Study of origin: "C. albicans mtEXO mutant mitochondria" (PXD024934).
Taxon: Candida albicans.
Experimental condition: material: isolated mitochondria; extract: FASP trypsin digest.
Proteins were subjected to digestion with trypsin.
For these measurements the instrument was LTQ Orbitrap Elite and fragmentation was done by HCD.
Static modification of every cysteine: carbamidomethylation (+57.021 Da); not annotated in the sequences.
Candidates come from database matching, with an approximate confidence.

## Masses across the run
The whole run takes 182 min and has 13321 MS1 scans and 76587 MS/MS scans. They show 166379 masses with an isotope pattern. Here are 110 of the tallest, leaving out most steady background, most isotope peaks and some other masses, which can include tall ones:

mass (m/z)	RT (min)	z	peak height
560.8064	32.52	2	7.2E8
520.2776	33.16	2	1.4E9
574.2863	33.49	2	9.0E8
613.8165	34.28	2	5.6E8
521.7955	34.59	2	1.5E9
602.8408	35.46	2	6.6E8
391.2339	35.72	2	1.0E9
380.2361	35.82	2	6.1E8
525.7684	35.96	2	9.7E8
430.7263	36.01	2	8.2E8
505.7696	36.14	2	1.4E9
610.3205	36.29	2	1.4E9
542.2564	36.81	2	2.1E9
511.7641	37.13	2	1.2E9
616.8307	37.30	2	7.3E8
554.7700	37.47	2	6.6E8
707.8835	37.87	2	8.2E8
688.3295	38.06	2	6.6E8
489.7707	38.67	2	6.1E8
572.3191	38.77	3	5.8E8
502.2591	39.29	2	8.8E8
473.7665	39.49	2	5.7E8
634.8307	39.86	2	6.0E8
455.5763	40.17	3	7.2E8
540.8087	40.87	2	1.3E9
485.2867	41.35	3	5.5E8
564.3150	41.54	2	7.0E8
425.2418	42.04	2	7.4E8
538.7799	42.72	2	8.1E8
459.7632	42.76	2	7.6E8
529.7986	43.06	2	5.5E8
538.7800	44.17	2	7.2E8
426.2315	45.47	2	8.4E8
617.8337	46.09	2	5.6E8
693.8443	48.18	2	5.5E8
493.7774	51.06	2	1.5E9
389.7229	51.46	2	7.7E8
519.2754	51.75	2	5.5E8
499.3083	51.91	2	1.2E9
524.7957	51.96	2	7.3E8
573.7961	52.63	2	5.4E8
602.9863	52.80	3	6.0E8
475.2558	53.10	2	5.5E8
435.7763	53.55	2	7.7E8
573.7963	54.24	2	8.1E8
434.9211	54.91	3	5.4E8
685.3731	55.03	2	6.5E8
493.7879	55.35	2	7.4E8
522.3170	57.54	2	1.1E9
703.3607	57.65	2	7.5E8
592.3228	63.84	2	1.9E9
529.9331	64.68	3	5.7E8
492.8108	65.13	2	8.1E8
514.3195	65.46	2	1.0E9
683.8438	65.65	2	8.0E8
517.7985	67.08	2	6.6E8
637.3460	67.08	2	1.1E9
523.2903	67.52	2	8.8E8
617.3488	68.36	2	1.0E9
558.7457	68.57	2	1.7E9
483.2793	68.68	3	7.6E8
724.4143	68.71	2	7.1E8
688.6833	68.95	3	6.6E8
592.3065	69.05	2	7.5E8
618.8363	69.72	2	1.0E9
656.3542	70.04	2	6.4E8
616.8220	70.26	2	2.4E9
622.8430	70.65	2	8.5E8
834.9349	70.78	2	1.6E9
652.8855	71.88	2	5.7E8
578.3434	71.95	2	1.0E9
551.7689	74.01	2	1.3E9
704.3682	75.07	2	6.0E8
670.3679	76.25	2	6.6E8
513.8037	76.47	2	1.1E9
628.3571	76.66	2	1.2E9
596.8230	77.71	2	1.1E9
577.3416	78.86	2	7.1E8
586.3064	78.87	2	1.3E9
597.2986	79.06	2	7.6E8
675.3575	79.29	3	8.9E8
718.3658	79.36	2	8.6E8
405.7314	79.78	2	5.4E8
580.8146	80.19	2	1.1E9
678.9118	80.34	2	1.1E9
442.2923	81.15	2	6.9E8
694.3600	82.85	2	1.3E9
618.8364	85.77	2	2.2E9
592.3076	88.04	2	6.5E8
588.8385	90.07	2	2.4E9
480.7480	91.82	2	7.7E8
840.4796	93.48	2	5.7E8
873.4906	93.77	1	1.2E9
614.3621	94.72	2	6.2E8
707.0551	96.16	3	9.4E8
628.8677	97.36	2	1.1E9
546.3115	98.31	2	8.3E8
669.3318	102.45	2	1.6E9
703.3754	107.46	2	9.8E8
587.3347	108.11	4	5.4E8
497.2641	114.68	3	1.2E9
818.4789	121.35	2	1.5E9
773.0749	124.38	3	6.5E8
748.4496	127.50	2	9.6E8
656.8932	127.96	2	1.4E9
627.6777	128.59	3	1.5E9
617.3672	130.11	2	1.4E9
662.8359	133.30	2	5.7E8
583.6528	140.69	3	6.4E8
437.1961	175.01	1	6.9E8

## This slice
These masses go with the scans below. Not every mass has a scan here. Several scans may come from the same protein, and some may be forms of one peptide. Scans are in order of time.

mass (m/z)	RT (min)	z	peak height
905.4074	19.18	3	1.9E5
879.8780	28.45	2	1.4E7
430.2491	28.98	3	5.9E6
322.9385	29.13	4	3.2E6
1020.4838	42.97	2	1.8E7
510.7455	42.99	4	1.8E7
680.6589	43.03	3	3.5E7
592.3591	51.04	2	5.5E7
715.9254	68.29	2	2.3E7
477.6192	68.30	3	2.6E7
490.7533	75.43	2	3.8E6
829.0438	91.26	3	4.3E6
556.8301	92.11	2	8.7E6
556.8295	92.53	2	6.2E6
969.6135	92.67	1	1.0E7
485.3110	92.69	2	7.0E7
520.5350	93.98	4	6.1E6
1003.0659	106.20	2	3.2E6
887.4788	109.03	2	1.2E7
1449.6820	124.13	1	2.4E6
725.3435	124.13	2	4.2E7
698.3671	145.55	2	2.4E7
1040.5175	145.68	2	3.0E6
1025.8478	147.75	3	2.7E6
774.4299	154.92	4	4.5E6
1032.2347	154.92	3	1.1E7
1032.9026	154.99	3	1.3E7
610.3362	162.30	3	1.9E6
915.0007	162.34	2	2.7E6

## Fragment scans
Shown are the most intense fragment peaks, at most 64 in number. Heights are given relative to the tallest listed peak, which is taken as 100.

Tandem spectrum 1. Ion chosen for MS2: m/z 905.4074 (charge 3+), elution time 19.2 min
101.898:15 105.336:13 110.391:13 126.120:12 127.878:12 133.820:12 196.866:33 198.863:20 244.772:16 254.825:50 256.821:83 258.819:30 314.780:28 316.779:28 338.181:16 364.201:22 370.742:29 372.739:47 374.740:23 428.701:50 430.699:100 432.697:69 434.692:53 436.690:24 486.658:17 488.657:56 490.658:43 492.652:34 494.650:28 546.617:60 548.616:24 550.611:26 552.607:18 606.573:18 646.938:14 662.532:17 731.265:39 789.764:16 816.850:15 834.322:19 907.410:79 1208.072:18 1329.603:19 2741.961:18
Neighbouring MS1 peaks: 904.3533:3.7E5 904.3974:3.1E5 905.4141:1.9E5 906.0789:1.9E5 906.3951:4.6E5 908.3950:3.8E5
Peptide call: unidentified

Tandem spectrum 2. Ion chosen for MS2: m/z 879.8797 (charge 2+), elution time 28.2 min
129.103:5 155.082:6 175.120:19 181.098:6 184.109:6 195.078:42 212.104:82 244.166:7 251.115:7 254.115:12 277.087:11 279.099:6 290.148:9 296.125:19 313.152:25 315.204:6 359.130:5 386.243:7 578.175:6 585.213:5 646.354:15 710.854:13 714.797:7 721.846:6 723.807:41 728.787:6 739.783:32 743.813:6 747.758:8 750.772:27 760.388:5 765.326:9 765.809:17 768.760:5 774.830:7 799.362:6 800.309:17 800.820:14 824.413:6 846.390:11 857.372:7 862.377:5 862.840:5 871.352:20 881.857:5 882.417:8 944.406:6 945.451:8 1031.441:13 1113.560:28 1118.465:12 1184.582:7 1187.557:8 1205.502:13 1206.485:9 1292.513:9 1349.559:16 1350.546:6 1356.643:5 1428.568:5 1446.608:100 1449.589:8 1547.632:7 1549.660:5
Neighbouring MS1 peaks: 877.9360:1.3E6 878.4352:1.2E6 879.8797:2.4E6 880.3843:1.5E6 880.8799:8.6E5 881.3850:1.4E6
Peptide call: NPTPGSSSSSSTSYEDR
Estimated probability: 0.99
Lower-ranked matches: none
Source protein: Ubiquinone biosynthesis protein (CAALFM_CR09590WA, A0A1D8PU08)
Peak labels: {"y14": 1446.608, "b2": 212.104, "b2-17": 195.078, "y14^2+": 723.807, "b3": 313.152, "prec-17^2+": 871.352, "b3-17": 296.125, "y1": 175.120, "y15-17^2+": 765.809, "y13": 1349.559, "y11": 1205.502, "y9": 1031.441, "y10": 1118.465, "y15-18^2+": 765.326, "y2": 290.148, "y12": 1292.513, "y15": 1547.632, "y14-18^2+": 714.797, "y7": 857.372, "a2": 184.109, "internal PG": 155.082, "y8": 944.406}

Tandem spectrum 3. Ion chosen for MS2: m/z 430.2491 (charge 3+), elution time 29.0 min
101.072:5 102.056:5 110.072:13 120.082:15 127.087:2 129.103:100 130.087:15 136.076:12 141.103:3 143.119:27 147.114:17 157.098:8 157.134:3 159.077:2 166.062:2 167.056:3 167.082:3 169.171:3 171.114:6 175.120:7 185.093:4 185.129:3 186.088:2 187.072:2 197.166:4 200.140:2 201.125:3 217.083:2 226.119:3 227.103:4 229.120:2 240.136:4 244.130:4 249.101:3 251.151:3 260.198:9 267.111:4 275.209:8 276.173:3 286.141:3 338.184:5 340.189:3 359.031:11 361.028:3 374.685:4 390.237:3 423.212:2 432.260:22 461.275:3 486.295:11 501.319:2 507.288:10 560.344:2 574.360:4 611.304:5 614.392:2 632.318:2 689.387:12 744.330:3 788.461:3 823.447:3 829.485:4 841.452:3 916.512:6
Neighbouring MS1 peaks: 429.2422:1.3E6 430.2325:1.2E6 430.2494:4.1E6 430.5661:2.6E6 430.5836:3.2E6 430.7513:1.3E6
Peptide call: FKPSSQKPELK
Estimated probability: 0.99
Lower-ranked matches: none
Source protein: Rab GDP dissociation inhibitor (GDI1, A0A1D8PFX8)
Peak labels: {"y1-18": 129.103, "y1": 147.114, "imm. F": 120.082, "y1-17": 130.087, "y4": 486.295, "y9^2+": 507.288, "y2": 260.198, "y8": 916.512, "imm. Q": 101.072, "imm. E": 102.056, "y7": 829.485, "b2": 276.173, "internal PEL": 340.189, "y5": 614.392}

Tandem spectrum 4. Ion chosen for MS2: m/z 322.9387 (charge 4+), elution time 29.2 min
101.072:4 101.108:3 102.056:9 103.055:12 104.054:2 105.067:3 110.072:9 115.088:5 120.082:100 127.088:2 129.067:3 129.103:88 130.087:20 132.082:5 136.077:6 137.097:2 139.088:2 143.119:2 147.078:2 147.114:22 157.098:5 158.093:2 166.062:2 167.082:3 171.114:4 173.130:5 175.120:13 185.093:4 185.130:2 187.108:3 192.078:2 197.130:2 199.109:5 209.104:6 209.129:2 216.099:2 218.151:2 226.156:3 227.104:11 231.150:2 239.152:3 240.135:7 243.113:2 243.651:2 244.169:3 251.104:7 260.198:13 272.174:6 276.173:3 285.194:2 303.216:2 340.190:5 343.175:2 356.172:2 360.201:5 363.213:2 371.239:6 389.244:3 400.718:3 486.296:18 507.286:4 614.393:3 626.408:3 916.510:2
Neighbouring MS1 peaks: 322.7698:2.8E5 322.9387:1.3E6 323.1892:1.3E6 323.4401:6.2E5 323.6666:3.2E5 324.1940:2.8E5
The same neutral mass as scan 3, at another charge and at about the same time. Shared peaks include scan 3's b2, y1, y2, y4, y5, y8 and y9^2+.
Peptide call: FKPSSQKPELK
Estimated probability: 0.99
Lower-ranked matches: none
Source protein: Rab GDP dissociation inhibitor (GDI1, A0A1D8PFX8)
Peak labels: {"imm. F": 120.082, "y1-18": 129.103, "y1": 147.114, "y1-17": 130.087, "y4": 486.296, "y2": 260.198, "imm. E": 102.056, "internal PEL": 340.190, "y9^2+": 507.286, "imm. Q": 101.072, "imm. K": 101.108, "b2": 276.173, "y5": 614.393, "y3": 389.244, "y4^2+": 243.651, "y6-17^2+": 363.213, "y8": 916.510}

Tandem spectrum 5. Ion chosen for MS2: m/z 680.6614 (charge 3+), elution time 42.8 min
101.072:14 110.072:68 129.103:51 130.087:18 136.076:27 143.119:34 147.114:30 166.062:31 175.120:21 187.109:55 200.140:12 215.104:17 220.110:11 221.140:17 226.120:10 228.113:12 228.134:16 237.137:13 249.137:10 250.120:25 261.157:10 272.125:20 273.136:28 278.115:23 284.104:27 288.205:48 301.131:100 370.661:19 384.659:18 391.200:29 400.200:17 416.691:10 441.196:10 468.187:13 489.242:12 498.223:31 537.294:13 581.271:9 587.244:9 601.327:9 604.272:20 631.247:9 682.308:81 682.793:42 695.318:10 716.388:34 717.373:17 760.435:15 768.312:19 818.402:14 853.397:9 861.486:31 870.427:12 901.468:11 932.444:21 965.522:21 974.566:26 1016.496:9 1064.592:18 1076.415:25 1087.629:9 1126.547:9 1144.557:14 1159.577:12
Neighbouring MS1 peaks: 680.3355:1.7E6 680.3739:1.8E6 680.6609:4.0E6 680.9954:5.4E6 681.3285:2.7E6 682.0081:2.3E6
Peptide call: YHSQDHININTIDNNNK
Estimated probability: 0.99
Lower-ranked matches: none
Source protein: Ubiquinone biosynthesis protein (CAALFM_CR09590WA, A0A1D8PU08)
Peak labels: {"b2": 301.131, "imm. H": 110.072, "y1-18": 129.103, "b8^2+": 498.223, "y1": 147.114, "a2": 273.136, "imm. Y": 136.076, "y8": 932.444, "y5": 604.272, "b6": 768.312, "b6^2+": 384.659, "y1-17": 130.087, "y7": 818.402, "imm. Q": 101.072, "internal HSQD": 468.187, "y4": 489.242, "y15^2+": 870.427, "y10": 1159.577, "y2": 261.157, "b7^2+": 441.196, "b5": 631.247, "y5-17": 587.244}

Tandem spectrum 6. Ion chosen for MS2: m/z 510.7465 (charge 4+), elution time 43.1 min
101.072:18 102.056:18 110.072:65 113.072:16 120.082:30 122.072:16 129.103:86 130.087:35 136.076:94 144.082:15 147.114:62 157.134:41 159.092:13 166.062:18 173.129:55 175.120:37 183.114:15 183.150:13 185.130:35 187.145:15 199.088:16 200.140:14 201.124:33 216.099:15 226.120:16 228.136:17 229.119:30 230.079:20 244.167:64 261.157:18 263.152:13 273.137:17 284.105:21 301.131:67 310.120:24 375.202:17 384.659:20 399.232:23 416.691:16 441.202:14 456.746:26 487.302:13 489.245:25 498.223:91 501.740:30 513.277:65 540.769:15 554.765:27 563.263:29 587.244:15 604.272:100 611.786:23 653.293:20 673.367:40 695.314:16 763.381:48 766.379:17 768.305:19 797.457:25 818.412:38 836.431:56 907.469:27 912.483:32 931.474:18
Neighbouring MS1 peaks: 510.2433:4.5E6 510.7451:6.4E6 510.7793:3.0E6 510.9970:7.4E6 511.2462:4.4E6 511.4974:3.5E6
The same neutral mass as scan 5, in a different charge state and at about the same time. Shared peaks include scan 5's b6^2+, b7^2+, b8^2+, y1, y2, y4, y5 and y7.
Peptide call: YHSQDHININTIDNNNK
Estimated probability: 0.99
Lower-ranked matches: none
Source protein: Ubiquinone biosynthesis protein (CAALFM_CR09590WA, A0A1D8PU08)
Peak labels: {"y5": 604.272, "imm. Y": 136.076, "b8^2+": 498.223, "y1-18": 129.103, "b2": 301.131, "imm. H": 110.072, "y1": 147.114, "y7": 818.412, "y1-17": 130.087, "b9^2+": 554.765, "y4": 489.245, "b10^2+": 611.786, "b6^2+": 384.659, "b6": 768.305, "imm. Q": 101.072, "y2": 261.157, "y3": 375.202, "a2": 273.137, "y5-17": 587.244, "b7^2+": 441.202}

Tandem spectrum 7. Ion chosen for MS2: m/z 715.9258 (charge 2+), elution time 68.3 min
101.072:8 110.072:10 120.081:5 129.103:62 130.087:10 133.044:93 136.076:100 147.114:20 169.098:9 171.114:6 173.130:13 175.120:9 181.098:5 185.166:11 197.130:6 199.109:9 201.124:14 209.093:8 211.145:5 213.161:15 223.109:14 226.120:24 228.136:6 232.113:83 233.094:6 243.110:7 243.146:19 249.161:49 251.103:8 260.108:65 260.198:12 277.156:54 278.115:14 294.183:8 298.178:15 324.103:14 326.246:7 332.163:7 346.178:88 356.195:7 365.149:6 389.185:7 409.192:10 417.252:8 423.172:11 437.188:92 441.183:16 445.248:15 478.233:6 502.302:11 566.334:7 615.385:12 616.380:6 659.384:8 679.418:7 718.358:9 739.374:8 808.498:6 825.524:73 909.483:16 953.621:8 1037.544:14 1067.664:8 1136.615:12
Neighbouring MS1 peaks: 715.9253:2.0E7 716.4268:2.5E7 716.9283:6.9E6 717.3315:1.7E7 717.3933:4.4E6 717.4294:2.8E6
Peptide call: LSYNKPILNQLK
Estimated probability: 0.99
Lower-ranked matches: none
Source protein: Ubiquinone biosynthesis protein (CAALFM_CR09590WA, A0A1D8PU08)
Peak labels: {"imm. Y": 136.076, "b3-18": 346.178, "y7": 825.524, "y1-18": 129.103, "y1": 147.114, "b2": 201.124, "a2": 173.130, "y5": 615.385, "y2": 260.198, "y4": 502.302, "y1-17": 130.087, "imm. Q": 101.072, "y8": 953.621, "y9": 1067.664, "y11^2+": 659.384, "internal LNQ": 356.195, "internal PILNQ": 566.334, "internal PILNQL": 679.418, "y7-17": 808.498, "internal SYN": 365.149, "b4": 478.233}

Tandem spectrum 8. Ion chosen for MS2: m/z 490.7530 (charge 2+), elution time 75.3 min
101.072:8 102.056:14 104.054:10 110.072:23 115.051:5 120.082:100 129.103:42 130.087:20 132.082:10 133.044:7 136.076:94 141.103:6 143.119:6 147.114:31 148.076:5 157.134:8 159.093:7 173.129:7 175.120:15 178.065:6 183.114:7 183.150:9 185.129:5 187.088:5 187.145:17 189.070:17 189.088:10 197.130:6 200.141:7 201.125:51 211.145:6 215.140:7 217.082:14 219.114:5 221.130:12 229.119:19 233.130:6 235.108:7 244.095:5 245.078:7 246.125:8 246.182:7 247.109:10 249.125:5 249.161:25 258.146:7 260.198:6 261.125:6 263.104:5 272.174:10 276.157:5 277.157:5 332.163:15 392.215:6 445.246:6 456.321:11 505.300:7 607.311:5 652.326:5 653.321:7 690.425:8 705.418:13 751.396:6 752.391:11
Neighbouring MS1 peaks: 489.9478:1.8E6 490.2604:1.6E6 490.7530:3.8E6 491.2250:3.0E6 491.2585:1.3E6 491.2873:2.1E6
Peptide call: DLVETFEK
Estimated probability: 0.95
Lower-ranked matches: none
Source protein: GPI ethanolamine phosphate transferase 1 (MCD4, Q5A3M6)
Peak labels: {"imm. F": 120.082, "a2": 201.125, "y1-18": 129.103, "y1": 147.114, "y1-17": 130.087, "b2": 229.119, "imm. E": 102.056, "y6": 752.391, "y2-18": 258.146, "y5": 653.321, "y2": 276.157}

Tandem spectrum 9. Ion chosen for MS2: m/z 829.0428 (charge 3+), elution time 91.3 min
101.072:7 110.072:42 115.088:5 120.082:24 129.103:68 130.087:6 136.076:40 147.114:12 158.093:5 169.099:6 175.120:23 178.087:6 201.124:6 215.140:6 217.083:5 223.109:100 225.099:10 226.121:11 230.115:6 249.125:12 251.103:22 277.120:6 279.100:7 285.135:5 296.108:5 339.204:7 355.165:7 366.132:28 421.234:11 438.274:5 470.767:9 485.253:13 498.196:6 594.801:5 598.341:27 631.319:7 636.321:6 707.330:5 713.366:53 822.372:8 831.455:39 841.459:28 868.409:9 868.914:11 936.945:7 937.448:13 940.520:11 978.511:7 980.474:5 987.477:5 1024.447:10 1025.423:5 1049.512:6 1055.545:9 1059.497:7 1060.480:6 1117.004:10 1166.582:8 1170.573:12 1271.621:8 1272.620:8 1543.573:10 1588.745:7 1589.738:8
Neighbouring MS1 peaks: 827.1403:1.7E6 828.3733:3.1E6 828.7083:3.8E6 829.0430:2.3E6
Peptide call: SYDASSHFESTTDDVKDIYFR with an M+2 precursor
Estimated probability: 0.99
Lower-ranked matches: none
Source protein: Rab GDP dissociation inhibitor (GDI1, A0A1D8PFX8)
Peak labels: {"a2": 223.109, "y5": 713.366, "imm. H": 110.072, "imm. Y": 136.076, "b3": 366.132, "y6": 841.459, "y4": 598.341, "imm. F": 120.082, "y1": 175.120, "b2": 251.103, "y15^2+ M+1": 937.448, "y3": 485.253, "y9": 1170.573, "internal FE-28": 249.125, "y14^2+ M+1": 868.914, "y6^2+": 421.234, "y7": 940.520, "internal SH": 225.099, "y19^2+": 1117.004, "b14": 1543.573, "y7^2+": 470.767, "y14^2+": 868.409, "y8": 1055.545, "y13 M+1": 1589.738, "y10 M+1": 1272.620, "y10": 1271.621, "prec-18^3+": 822.372, "y15^2+": 936.945, "y18^2+": 1059.497, "internal YD": 279.100, "y13": 1588.745, "internal FE": 277.120, "y10^2+": 636.321, "internal ES": 217.083, "y16^2+": 980.474, "y1-17": 158.093, "internal HF": 285.135}

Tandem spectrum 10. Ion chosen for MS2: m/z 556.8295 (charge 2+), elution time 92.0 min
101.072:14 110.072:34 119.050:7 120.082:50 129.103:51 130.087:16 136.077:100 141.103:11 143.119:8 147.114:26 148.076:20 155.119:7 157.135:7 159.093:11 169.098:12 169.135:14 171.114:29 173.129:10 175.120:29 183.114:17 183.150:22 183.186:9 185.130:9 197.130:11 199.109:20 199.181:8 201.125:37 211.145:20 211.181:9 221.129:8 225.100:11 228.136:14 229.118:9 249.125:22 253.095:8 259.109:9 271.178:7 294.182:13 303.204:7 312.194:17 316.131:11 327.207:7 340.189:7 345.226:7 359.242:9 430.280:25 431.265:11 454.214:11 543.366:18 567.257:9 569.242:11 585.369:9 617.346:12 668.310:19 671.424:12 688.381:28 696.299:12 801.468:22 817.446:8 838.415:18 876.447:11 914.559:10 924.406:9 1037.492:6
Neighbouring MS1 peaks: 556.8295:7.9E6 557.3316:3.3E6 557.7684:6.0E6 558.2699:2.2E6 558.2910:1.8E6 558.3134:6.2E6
Peptide call: TPLIAWGAGVK
Estimated probability: 0.99
Lower-ranked matches: none
Source protein: GPI ethanolamine phosphate transferase 1 (MCD4, Q5A3M6)
Peak labels: {"y1-18": 129.103, "a2": 171.114, "y7": 688.381, "y1": 147.114, "y8": 801.468, "b2": 199.109, "b3": 312.194, "y1-17": 130.087, "internal AGV": 228.136, "b3-18": 294.182, "y6": 617.346, "imm. W": 159.093, "y5": 431.265, "y9": 914.559, "y3": 303.204}

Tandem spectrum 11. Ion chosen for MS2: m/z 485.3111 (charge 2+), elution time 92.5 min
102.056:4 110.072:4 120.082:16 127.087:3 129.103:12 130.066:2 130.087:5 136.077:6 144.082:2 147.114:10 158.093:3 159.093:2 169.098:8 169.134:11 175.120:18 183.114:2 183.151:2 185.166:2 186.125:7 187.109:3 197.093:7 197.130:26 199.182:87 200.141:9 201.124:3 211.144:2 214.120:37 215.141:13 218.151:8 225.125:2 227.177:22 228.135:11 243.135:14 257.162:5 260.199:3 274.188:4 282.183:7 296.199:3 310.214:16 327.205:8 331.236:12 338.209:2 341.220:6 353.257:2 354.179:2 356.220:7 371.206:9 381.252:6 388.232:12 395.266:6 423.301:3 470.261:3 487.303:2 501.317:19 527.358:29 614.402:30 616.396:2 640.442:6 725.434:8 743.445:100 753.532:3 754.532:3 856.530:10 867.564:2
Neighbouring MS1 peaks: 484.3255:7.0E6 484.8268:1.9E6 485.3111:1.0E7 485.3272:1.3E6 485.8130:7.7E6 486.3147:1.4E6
Peptide call: LIELINVR
Estimated probability: 0.99
Lower-ranked matches: none
Source protein: Ubiquinone biosynthesis protein (CAALFM_CR09590WA, A0A1D8PU08)
Peak labels: {"y6": 743.445, "a2": 199.182, "y5": 614.402, "b2": 227.177, "y4": 501.317, "y1": 175.120, "internal IE": 243.135, "internal IE-28": 215.141, "y3": 388.232, "internal IN": 228.135, "y7": 856.530, "y3-17": 371.206, "internal IN-28": 200.141, "y6-18": 725.434, "b3": 356.220, "internal LIN": 341.220, "y2-17": 257.162, "y2": 274.188, "imm. E": 102.056, "y1-17": 158.093, "internal ELIN": 470.261, "b3-18": 338.209, "internal IE-18": 225.125}
Looks chimeric with: VNLIPVIAK [z=2] - y1 147.114, b2 214.120, y2 218.151, b3 327.205, y3 331.236, y5 527.358, y6 640.442, y7 753.532

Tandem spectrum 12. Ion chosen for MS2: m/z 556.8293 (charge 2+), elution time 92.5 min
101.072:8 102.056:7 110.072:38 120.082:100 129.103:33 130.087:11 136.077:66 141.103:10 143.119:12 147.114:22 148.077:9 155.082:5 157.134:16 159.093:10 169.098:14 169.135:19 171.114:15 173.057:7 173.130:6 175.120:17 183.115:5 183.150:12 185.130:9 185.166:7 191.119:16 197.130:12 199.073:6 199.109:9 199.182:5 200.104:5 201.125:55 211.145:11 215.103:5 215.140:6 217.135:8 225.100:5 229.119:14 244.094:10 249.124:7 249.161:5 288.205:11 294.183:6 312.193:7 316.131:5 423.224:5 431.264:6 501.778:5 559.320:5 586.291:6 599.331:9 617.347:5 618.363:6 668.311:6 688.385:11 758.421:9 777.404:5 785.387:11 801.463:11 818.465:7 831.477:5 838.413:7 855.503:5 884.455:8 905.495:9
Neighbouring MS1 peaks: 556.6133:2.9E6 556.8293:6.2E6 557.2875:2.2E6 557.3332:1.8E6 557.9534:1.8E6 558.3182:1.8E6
Same precursor as scan 10. The peaks in common include scan 10's b2, b3, y1, y5, y6, y7 and y8.
Peptide call: TPLIAWGAGVK
Estimated probability: 0.90
Lower-ranked matches: none
Source protein: GPI ethanolamine phosphate transferase 1 (MCD4, Q5A3M6)
Peak labels: {"y1-18": 129.103, "y1": 147.114, "a2": 171.114, "y1-17": 130.087, "y7": 688.385, "y8": 801.463, "imm. W": 159.093, "b2": 199.109, "b3": 312.193, "y5": 431.264, "b3-18": 294.183, "y6": 617.347}
Looks chimeric with: DIVAQYFEK [z=2] - b2 229.119, y3 423.224, y4 586.291, y6 785.387, y7 884.455

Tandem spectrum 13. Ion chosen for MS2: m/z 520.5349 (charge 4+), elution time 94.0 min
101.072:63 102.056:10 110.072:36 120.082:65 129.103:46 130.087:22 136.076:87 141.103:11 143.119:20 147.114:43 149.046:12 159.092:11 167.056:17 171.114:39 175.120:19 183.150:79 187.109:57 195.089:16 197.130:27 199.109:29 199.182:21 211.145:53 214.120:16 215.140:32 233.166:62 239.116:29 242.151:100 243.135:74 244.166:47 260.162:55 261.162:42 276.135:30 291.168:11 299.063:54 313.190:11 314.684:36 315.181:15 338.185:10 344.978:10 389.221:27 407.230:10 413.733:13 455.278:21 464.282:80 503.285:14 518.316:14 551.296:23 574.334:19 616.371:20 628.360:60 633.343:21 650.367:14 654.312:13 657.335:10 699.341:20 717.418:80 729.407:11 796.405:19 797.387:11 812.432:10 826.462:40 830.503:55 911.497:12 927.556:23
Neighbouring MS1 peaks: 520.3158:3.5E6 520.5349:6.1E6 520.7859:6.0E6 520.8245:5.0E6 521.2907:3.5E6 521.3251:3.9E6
Peptide call: KHDIYVAVLSDVHCVVPK
Estimated probability: 0.60
Lower-ranked matches: anything else, 0.40
Source protein: Rab GDP dissociation inhibitor (GDI1, A0A1D8PFX8), if the peptide is right
Peak labels: {"imm. Y": 136.076, "y2": 244.166, "y1-18": 129.103, "y1": 147.114, "imm. H": 110.072, "y1-17": 130.087, "b5": 657.335}
Looks chimeric with: LPLTLDQLK [z=2] - b2 211.145, y4 503.285, y6 717.418, y7 830.503, y8 927.556

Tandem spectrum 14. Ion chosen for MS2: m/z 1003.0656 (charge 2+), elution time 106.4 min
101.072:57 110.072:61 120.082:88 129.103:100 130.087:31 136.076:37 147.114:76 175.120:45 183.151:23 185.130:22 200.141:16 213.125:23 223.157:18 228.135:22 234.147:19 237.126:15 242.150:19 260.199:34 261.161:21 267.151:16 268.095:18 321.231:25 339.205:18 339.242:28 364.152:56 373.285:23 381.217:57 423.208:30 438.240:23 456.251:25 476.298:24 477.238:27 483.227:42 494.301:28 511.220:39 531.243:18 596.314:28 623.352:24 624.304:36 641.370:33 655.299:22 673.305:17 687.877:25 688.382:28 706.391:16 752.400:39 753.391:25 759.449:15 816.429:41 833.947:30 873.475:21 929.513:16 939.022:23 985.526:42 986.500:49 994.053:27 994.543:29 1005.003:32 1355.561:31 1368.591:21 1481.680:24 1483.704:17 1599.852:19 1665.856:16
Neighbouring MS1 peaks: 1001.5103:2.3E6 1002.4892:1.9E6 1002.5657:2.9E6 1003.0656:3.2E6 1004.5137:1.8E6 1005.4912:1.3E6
Peptide call: KPIHLQDVSNLEEQLLK with an M+1 precursor
Estimated probability: 0.95
Lower-ranked matches: none
Source protein: GPI ethanolamine phosphate transferase 1 (MCD4, Q5A3M6)
Peak labels: {"y1-18": 129.103, "y1": 147.114, "imm. H": 110.072, "imm. Q": 101.072, "b14^2+": 816.429, "b13^2+": 752.400, "y2": 260.199, "y1-17": 130.087, "b3": 339.242, "b12^2+ M+1": 688.382, "prec-17^2+": 994.053, "b3-18": 321.231, "internal LQDV": 456.251, "b12^2+": 687.877, "b11^2+": 623.352, "b4": 476.298, "y3": 373.285, "b16^2+": 929.513}

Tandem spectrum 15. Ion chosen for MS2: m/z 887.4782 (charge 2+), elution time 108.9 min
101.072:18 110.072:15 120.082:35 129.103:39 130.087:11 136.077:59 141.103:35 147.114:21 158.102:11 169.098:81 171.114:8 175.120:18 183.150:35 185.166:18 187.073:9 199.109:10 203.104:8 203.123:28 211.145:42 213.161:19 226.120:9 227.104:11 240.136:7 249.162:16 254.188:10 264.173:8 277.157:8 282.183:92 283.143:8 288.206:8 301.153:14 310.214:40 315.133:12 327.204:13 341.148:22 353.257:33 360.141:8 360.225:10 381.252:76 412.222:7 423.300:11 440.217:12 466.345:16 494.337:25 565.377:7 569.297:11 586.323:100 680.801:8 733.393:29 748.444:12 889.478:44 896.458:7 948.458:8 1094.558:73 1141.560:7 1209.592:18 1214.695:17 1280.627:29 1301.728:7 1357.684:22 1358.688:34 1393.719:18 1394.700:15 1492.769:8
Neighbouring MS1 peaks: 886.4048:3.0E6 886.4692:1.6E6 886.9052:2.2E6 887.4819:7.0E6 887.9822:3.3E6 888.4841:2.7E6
Peptide call: APIVIADPTYFPENVK
Estimated probability: 0.99
Lower-ranked matches: none
Source protein: Rab GDP dissociation inhibitor (GDI1, A0A1D8PFX8)
Peak labels: {"y5": 586.323, "b3": 282.183, "b2": 169.098, "b4": 381.252, "y9": 1094.558, "imm. Y": 136.077, "internal PI": 211.145, "internal PIV": 310.214, "y1-18": 129.103, "internal PI-28": 183.150, "imm. F": 120.082, "a2": 141.103, "a4": 353.257, "y6": 733.393, "y11": 1280.627, "b5": 494.337, "internal PEN": 341.148, "y1": 147.114, "internal IV": 213.161, "internal IV-28": 185.166, "y10": 1209.592, "y12": 1393.719, "a5": 466.345, "internal PENV": 440.217, "y1-17": 130.087, "internal PIVI": 423.300, "y5-17": 569.297, "internal PE": 227.104, "y3": 360.225, "internal PT": 199.109, "a3": 254.188, "internal AD": 187.073, "y13": 1492.769, "b3-18": 264.173, "internal PT-28": 171.114, "y7": 896.458, "b6": 565.377}

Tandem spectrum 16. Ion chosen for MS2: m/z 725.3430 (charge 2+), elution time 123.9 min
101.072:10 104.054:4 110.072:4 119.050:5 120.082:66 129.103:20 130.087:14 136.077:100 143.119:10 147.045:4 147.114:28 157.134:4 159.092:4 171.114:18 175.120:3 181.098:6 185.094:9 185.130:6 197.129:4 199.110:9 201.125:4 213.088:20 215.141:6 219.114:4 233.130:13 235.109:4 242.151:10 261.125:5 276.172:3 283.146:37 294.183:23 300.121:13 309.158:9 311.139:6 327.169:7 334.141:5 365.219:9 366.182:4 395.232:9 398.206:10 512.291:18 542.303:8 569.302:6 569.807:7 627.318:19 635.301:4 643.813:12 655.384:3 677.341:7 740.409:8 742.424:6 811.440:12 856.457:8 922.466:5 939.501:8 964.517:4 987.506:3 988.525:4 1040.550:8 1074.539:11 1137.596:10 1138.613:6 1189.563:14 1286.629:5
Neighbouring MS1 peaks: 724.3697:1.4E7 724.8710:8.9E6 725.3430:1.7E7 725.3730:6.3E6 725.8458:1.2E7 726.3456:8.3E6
Peptide call: YPDSMNSLFTFK
Estimated probability: 0.99
Lower-ranked matches: none
Source protein: Ubiquinone biosynthesis protein (CAALFM_CR09590WA, A0A1D8PU08)
Peak labels: {"imm. Y": 136.077, "imm. F": 120.082, "y1": 147.114, "y2": 294.183, "y1-18": 129.103, "internal PD": 213.088, "y10": 1189.563, "y1-17": 130.087, "internal PDS": 300.121, "a2": 233.130, "y11^2+": 643.813, "y9": 1074.539, "y3": 395.232, "internal PD-28": 185.094, "y4": 542.303, "y7": 856.457, "y6": 742.424, "b2": 261.125, "y11": 1286.629, "y11-17^2+": 635.301, "internal SL": 201.125, "imm. M": 104.054, "y2-18": 276.172, "y8": 987.506, "y5": 655.384}

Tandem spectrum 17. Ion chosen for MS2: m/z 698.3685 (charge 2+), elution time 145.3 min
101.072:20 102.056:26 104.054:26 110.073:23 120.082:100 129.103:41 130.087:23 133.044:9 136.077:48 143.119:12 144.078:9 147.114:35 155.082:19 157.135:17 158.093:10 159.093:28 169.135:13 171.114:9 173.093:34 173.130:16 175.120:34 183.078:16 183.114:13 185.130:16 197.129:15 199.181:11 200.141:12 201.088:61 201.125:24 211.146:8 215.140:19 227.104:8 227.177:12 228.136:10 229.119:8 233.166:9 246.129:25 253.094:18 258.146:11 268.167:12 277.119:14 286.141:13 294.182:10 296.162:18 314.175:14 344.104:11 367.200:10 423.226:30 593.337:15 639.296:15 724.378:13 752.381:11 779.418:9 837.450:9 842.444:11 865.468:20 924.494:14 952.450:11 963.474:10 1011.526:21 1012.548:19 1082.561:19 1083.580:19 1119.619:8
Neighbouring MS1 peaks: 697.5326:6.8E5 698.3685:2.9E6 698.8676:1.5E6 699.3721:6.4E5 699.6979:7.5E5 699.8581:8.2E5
Peptide call: EALASSLMGIFEK
Estimated probability: 0.99
Lower-ranked matches: none
Source protein: Rab GDP dissociation inhibitor (GDI1, A0A1D8PFX8)
Peak labels: {"imm. F": 120.082, "b2": 201.088, "y1-18": 129.103, "y1": 147.114, "a2": 173.093, "y3": 423.226, "imm. M": 104.054, "a1": 102.056, "internal SL": 201.125, "y1-17": 130.087, "y9": 1011.526, "y10": 1082.561, "b3-18": 296.162, "internal AL-28": 157.135, "internal SL-28": 173.130, "b2-18": 183.078, "internal AL": 185.130, "y5": 593.337, "b3": 314.175, "y8": 924.494, "internal FE": 277.119, "y6": 724.378, "internal SL-18": 183.114, "internal GI-28": 143.119, "y2-18": 258.146, "b4-18": 367.200, "internal GI": 171.114, "y7": 837.450}

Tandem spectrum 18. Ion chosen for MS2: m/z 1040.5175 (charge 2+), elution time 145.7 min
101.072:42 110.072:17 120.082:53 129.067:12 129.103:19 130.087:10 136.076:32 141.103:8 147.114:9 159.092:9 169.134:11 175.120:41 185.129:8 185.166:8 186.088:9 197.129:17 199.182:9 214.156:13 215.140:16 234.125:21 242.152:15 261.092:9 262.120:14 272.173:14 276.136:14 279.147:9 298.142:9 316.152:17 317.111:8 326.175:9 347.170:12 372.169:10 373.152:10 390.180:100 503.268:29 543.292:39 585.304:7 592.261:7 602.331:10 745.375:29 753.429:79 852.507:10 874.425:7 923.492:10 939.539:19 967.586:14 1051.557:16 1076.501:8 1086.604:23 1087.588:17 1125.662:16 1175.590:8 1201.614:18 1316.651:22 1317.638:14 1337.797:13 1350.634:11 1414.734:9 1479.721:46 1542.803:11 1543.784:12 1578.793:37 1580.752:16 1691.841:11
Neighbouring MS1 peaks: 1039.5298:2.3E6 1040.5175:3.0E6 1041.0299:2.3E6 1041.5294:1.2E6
Peptide call: VDTLMGIAELYEPIDDGTK
Estimated probability: 0.90
Lower-ranked matches: none
Source protein: Rab GDP dissociation inhibitor (GDI1, A0A1D8PFX8)
Peak labels: {"imm. Y": 136.076, "y7": 745.375, "y1-18": 129.103, "b3": 316.152, "b12-18": 1317.638, "y12": 1350.634, "y1-17": 130.087, "b3-18": 298.142, "y1": 147.114, "y8": 874.425}

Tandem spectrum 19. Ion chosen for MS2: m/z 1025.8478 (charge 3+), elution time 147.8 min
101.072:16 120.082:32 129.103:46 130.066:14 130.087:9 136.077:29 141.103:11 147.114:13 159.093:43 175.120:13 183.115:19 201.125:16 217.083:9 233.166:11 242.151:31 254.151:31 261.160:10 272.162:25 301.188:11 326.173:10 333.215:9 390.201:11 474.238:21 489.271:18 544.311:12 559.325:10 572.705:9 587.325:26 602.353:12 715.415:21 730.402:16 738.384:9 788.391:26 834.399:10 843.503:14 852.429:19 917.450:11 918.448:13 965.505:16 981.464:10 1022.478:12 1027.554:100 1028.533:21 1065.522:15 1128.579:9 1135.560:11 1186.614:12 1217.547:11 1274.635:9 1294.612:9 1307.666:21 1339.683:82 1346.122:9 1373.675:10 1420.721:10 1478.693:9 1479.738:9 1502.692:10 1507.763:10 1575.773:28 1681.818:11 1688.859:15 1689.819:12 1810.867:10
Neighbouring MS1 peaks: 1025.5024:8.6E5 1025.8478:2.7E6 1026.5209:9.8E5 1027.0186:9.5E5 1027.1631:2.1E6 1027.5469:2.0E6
Peptide call: LSAIYGGTYMLDTPIDEVLYEGEGPDKK with an M+1 precursor
Estimated probability: 0.90
Lower-ranked matches: none
Source protein: Rab GDP dissociation inhibitor (GDI1, A0A1D8PFX8)
Peak labels: {"y1-18": 129.103, "b3-18": 254.151, "imm. Y": 136.077, "b6-18": 587.325, "b3": 272.162, "b2-18": 183.115, "b2": 201.125, "y15": 1688.859, "y1": 147.114, "y5": 544.311, "y9": 1022.478, "y10": 1135.560, "y13": 1478.693, "y1-17": 130.087}

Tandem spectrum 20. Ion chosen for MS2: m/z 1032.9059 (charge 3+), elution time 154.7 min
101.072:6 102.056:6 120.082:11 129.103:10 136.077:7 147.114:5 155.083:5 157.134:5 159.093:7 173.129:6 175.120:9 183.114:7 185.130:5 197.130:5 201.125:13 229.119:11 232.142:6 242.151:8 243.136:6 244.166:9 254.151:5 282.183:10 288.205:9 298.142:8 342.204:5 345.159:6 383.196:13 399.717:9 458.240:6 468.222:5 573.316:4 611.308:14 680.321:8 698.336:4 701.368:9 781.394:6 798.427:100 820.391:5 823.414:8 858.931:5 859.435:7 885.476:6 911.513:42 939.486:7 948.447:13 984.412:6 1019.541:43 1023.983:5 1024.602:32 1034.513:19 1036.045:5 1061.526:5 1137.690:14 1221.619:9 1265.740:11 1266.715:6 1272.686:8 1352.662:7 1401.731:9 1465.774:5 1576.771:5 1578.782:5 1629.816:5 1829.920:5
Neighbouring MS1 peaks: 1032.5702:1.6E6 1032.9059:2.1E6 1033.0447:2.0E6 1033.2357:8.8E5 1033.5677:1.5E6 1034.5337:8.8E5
Peptide call: AICILDHPVPGVELDSLQLIIPQNQVGR with an M+2 precursor
Estimated probability: 0.99
Lower-ranked matches: none
Source protein: Rab GDP dissociation inhibitor (GDI1, A0A1D8PFX8)
Peak labels: {"y7": 798.427, "b9": 1019.541, "y8": 911.513, "y9": 1024.602, "internal PGVELD": 611.308, "y10": 1137.690, "internal SL": 201.125, "internal PGVE": 383.196, "internal LD": 229.119, "y11": 1265.740, "b13": 1401.731, "y7^2+": 399.717, "y6": 701.368, "y1": 175.120, "b12": 1272.686, "b7": 823.414, "internal LQ": 242.151, "b16^2+ M+1": 859.435, "internal SL-18": 183.114, "imm. Q": 101.072, "internal SL-28": 173.129, "b4": 458.240, "internal EL": 243.136, "imm. E": 102.056, "y7-17": 781.394, "b3": 345.159, "y2": 232.142, "internal VPG": 254.151, "internal ILD": 342.204, "b19^2+": 1036.045, "internal PG": 155.083, "a2": 157.134, "b15": 1629.816, "b16^2+": 858.931, "internal PQNQ": 468.222, "internal PV": 197.130, "b2": 185.130, "y5": 573.316}

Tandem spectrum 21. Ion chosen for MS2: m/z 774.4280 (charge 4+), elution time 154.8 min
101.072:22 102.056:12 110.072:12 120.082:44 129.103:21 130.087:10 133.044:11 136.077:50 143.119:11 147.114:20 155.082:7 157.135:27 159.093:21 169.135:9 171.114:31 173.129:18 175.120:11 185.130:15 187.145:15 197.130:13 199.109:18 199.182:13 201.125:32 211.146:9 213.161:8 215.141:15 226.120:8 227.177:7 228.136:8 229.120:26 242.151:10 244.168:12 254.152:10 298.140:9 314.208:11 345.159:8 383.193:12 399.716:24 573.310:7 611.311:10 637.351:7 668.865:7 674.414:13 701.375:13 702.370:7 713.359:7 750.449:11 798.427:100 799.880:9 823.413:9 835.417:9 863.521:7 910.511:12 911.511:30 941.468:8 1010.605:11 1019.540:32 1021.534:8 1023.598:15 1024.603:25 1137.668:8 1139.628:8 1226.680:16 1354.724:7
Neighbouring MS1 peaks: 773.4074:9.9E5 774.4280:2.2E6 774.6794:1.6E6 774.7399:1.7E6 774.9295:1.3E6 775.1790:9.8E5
Peptide call: AICILDHPVPGVELDSLQLIIPQNQVGR
Estimated probability: 0.90
Lower-ranked matches: none
Source protein: Rab GDP dissociation inhibitor (GDI1, A0A1D8PFX8)
Peak labels: {"y7": 798.427, "b9": 1019.540, "y8": 911.511, "a2": 157.135, "y9": 1024.603, "y7^2+": 399.716, "imm. Q": 101.072, "b2": 185.130, "y6": 701.375, "imm. H": 110.072, "internal PGVE": 383.193, "imm. E": 102.056, "y1": 175.120, "imm. C(cam)": 133.044, "internal PGVELD": 611.311, "internal VPG": 254.152, "b7": 823.413, "y10": 1137.668, "b3": 345.159, "y5": 573.310}

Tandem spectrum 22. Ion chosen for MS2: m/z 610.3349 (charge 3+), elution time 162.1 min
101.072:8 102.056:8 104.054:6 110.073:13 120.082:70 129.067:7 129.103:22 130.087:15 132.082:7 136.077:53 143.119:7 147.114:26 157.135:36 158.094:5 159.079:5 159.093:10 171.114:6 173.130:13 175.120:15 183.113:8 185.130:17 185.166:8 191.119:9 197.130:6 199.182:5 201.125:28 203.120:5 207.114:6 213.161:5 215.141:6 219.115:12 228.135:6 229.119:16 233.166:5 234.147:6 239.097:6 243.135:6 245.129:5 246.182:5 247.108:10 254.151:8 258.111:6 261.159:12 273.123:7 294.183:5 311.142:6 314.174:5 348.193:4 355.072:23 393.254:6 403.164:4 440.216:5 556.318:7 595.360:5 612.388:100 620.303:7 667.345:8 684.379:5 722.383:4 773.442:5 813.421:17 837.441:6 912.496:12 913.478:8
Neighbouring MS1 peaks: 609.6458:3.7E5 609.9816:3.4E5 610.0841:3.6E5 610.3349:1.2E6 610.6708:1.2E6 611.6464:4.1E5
Peptide call: ALYANSLAIVEQYFVK
Estimated probability: 0.99
Lower-ranked matches: none
Source protein: GPI ethanolamine phosphate transferase 1 (MCD4, Q5A3M6)
Peak labels: {"imm. F": 120.082, "imm. Y": 136.077, "a2": 157.135, "y1": 147.114, "y1-18": 129.103, "y6": 813.421, "b2": 185.130, "y1-17": 130.087, "y7": 912.496, "imm. E": 102.056, "imm. Q": 101.072, "y5-17": 667.345, "internal ANS": 273.123, "y4": 556.318, "b6": 620.303, "y3^2+": 197.130, "y3": 393.254, "y2": 246.182, "y5": 684.379, "b3": 348.193}

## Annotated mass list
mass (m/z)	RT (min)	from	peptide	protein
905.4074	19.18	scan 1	unlabelled	-
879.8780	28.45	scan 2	NPTPGSSSSSSTSYEDR	Ubiquinone biosynthesis protein (A0A1D8PU08)
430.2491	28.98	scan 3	FKPSSQKPELK	GDI1
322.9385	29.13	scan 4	FKPSSQKPELK	GDI1
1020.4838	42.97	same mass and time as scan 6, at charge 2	YHSQDHININTIDNNNK	Ubiquinone biosynthesis protein (A0A1D8PU08)
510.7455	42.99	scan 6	YHSQDHININTIDNNNK	Ubiquinone biosynthesis protein (A0A1D8PU08)
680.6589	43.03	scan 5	YHSQDHININTIDNNNK	Ubiquinone biosynthesis protein (A0A1D8PU08)
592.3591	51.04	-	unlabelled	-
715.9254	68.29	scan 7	LSYNKPILNQLK	Ubiquinone biosynthesis protein (A0A1D8PU08)
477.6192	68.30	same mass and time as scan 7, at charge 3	LSYNKPILNQLK	Ubiquinone biosynthesis protein (A0A1D8PU08)
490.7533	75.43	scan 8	DLVETFEK	MCD4
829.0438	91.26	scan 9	SYDASSHFESTTDDVKDIYFR with an M+2 precursor	GDI1
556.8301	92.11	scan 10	TPLIAWGAGVK	MCD4
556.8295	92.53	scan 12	TPLIAWGAGVK	MCD4
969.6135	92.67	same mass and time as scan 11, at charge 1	LIELINVR	Ubiquinone biosynthesis protein (A0A1D8PU08)
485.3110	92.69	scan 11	LIELINVR	Ubiquinone biosynthesis protein (A0A1D8PU08)
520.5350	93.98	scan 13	KHDIYVAVLSDVHCVVPK (uncertain)	GDI1, if the peptide is right
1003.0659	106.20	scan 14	KPIHLQDVSNLEEQLLK with an M+1 precursor	MCD4
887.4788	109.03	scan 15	APIVIADPTYFPENVK	GDI1
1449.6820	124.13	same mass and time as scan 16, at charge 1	YPDSMNSLFTFK	Ubiquinone biosynthesis protein (A0A1D8PU08)
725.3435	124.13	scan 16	YPDSMNSLFTFK	Ubiquinone biosynthesis protein (A0A1D8PU08)
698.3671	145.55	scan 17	EALASSLMGIFEK	GDI1
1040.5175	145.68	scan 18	VDTLMGIAELYEPIDDGTK	GDI1
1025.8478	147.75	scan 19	LSAIYGGTYMLDTPIDEVLYEGEGPDKK with an M+1 precursor	GDI1
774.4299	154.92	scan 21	AICILDHPVPGVELDSLQLIIPQNQVGR	GDI1
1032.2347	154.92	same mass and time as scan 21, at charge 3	AICILDHPVPGVELDSLQLIIPQNQVGR	GDI1
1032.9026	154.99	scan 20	AICILDHPVPGVELDSLQLIIPQNQVGR with an M+2 precursor	GDI1
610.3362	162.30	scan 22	ALYANSLAIVEQYFVK	MCD4
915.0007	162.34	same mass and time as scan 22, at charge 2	ALYANSLAIVEQYFVK	MCD4

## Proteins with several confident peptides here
- Scans 2, 5, 6, 7, 11 and 16: 5 peptides of Ubiquinone biosynthesis protein (CAALFM_CR09590WA, A0A1D8PU08). These scans cover residues 51-67, 99-110 and 141-177 of its 289 residues.
- Scans 3, 4, 9, 15, 17, 18, 19, 20 and 21: 7 peptides of Rab GDP dissociation inhibitor (GDI1, A0A1D8PFX8). These scans cover residues 55-65, 124-136, 240-267, 280-295, 304-331, 380-398 and 406-426 of its 449 residues. Scan 13 may belong here too.
- Scans 8, 10, 12, 14 and 22: 4 peptides of GPI ethanolamine phosphate transferase 1 (MCD4, Q5A3M6). These scans cover residues 290-317, 383-398 and 792-799 of its 971 residues.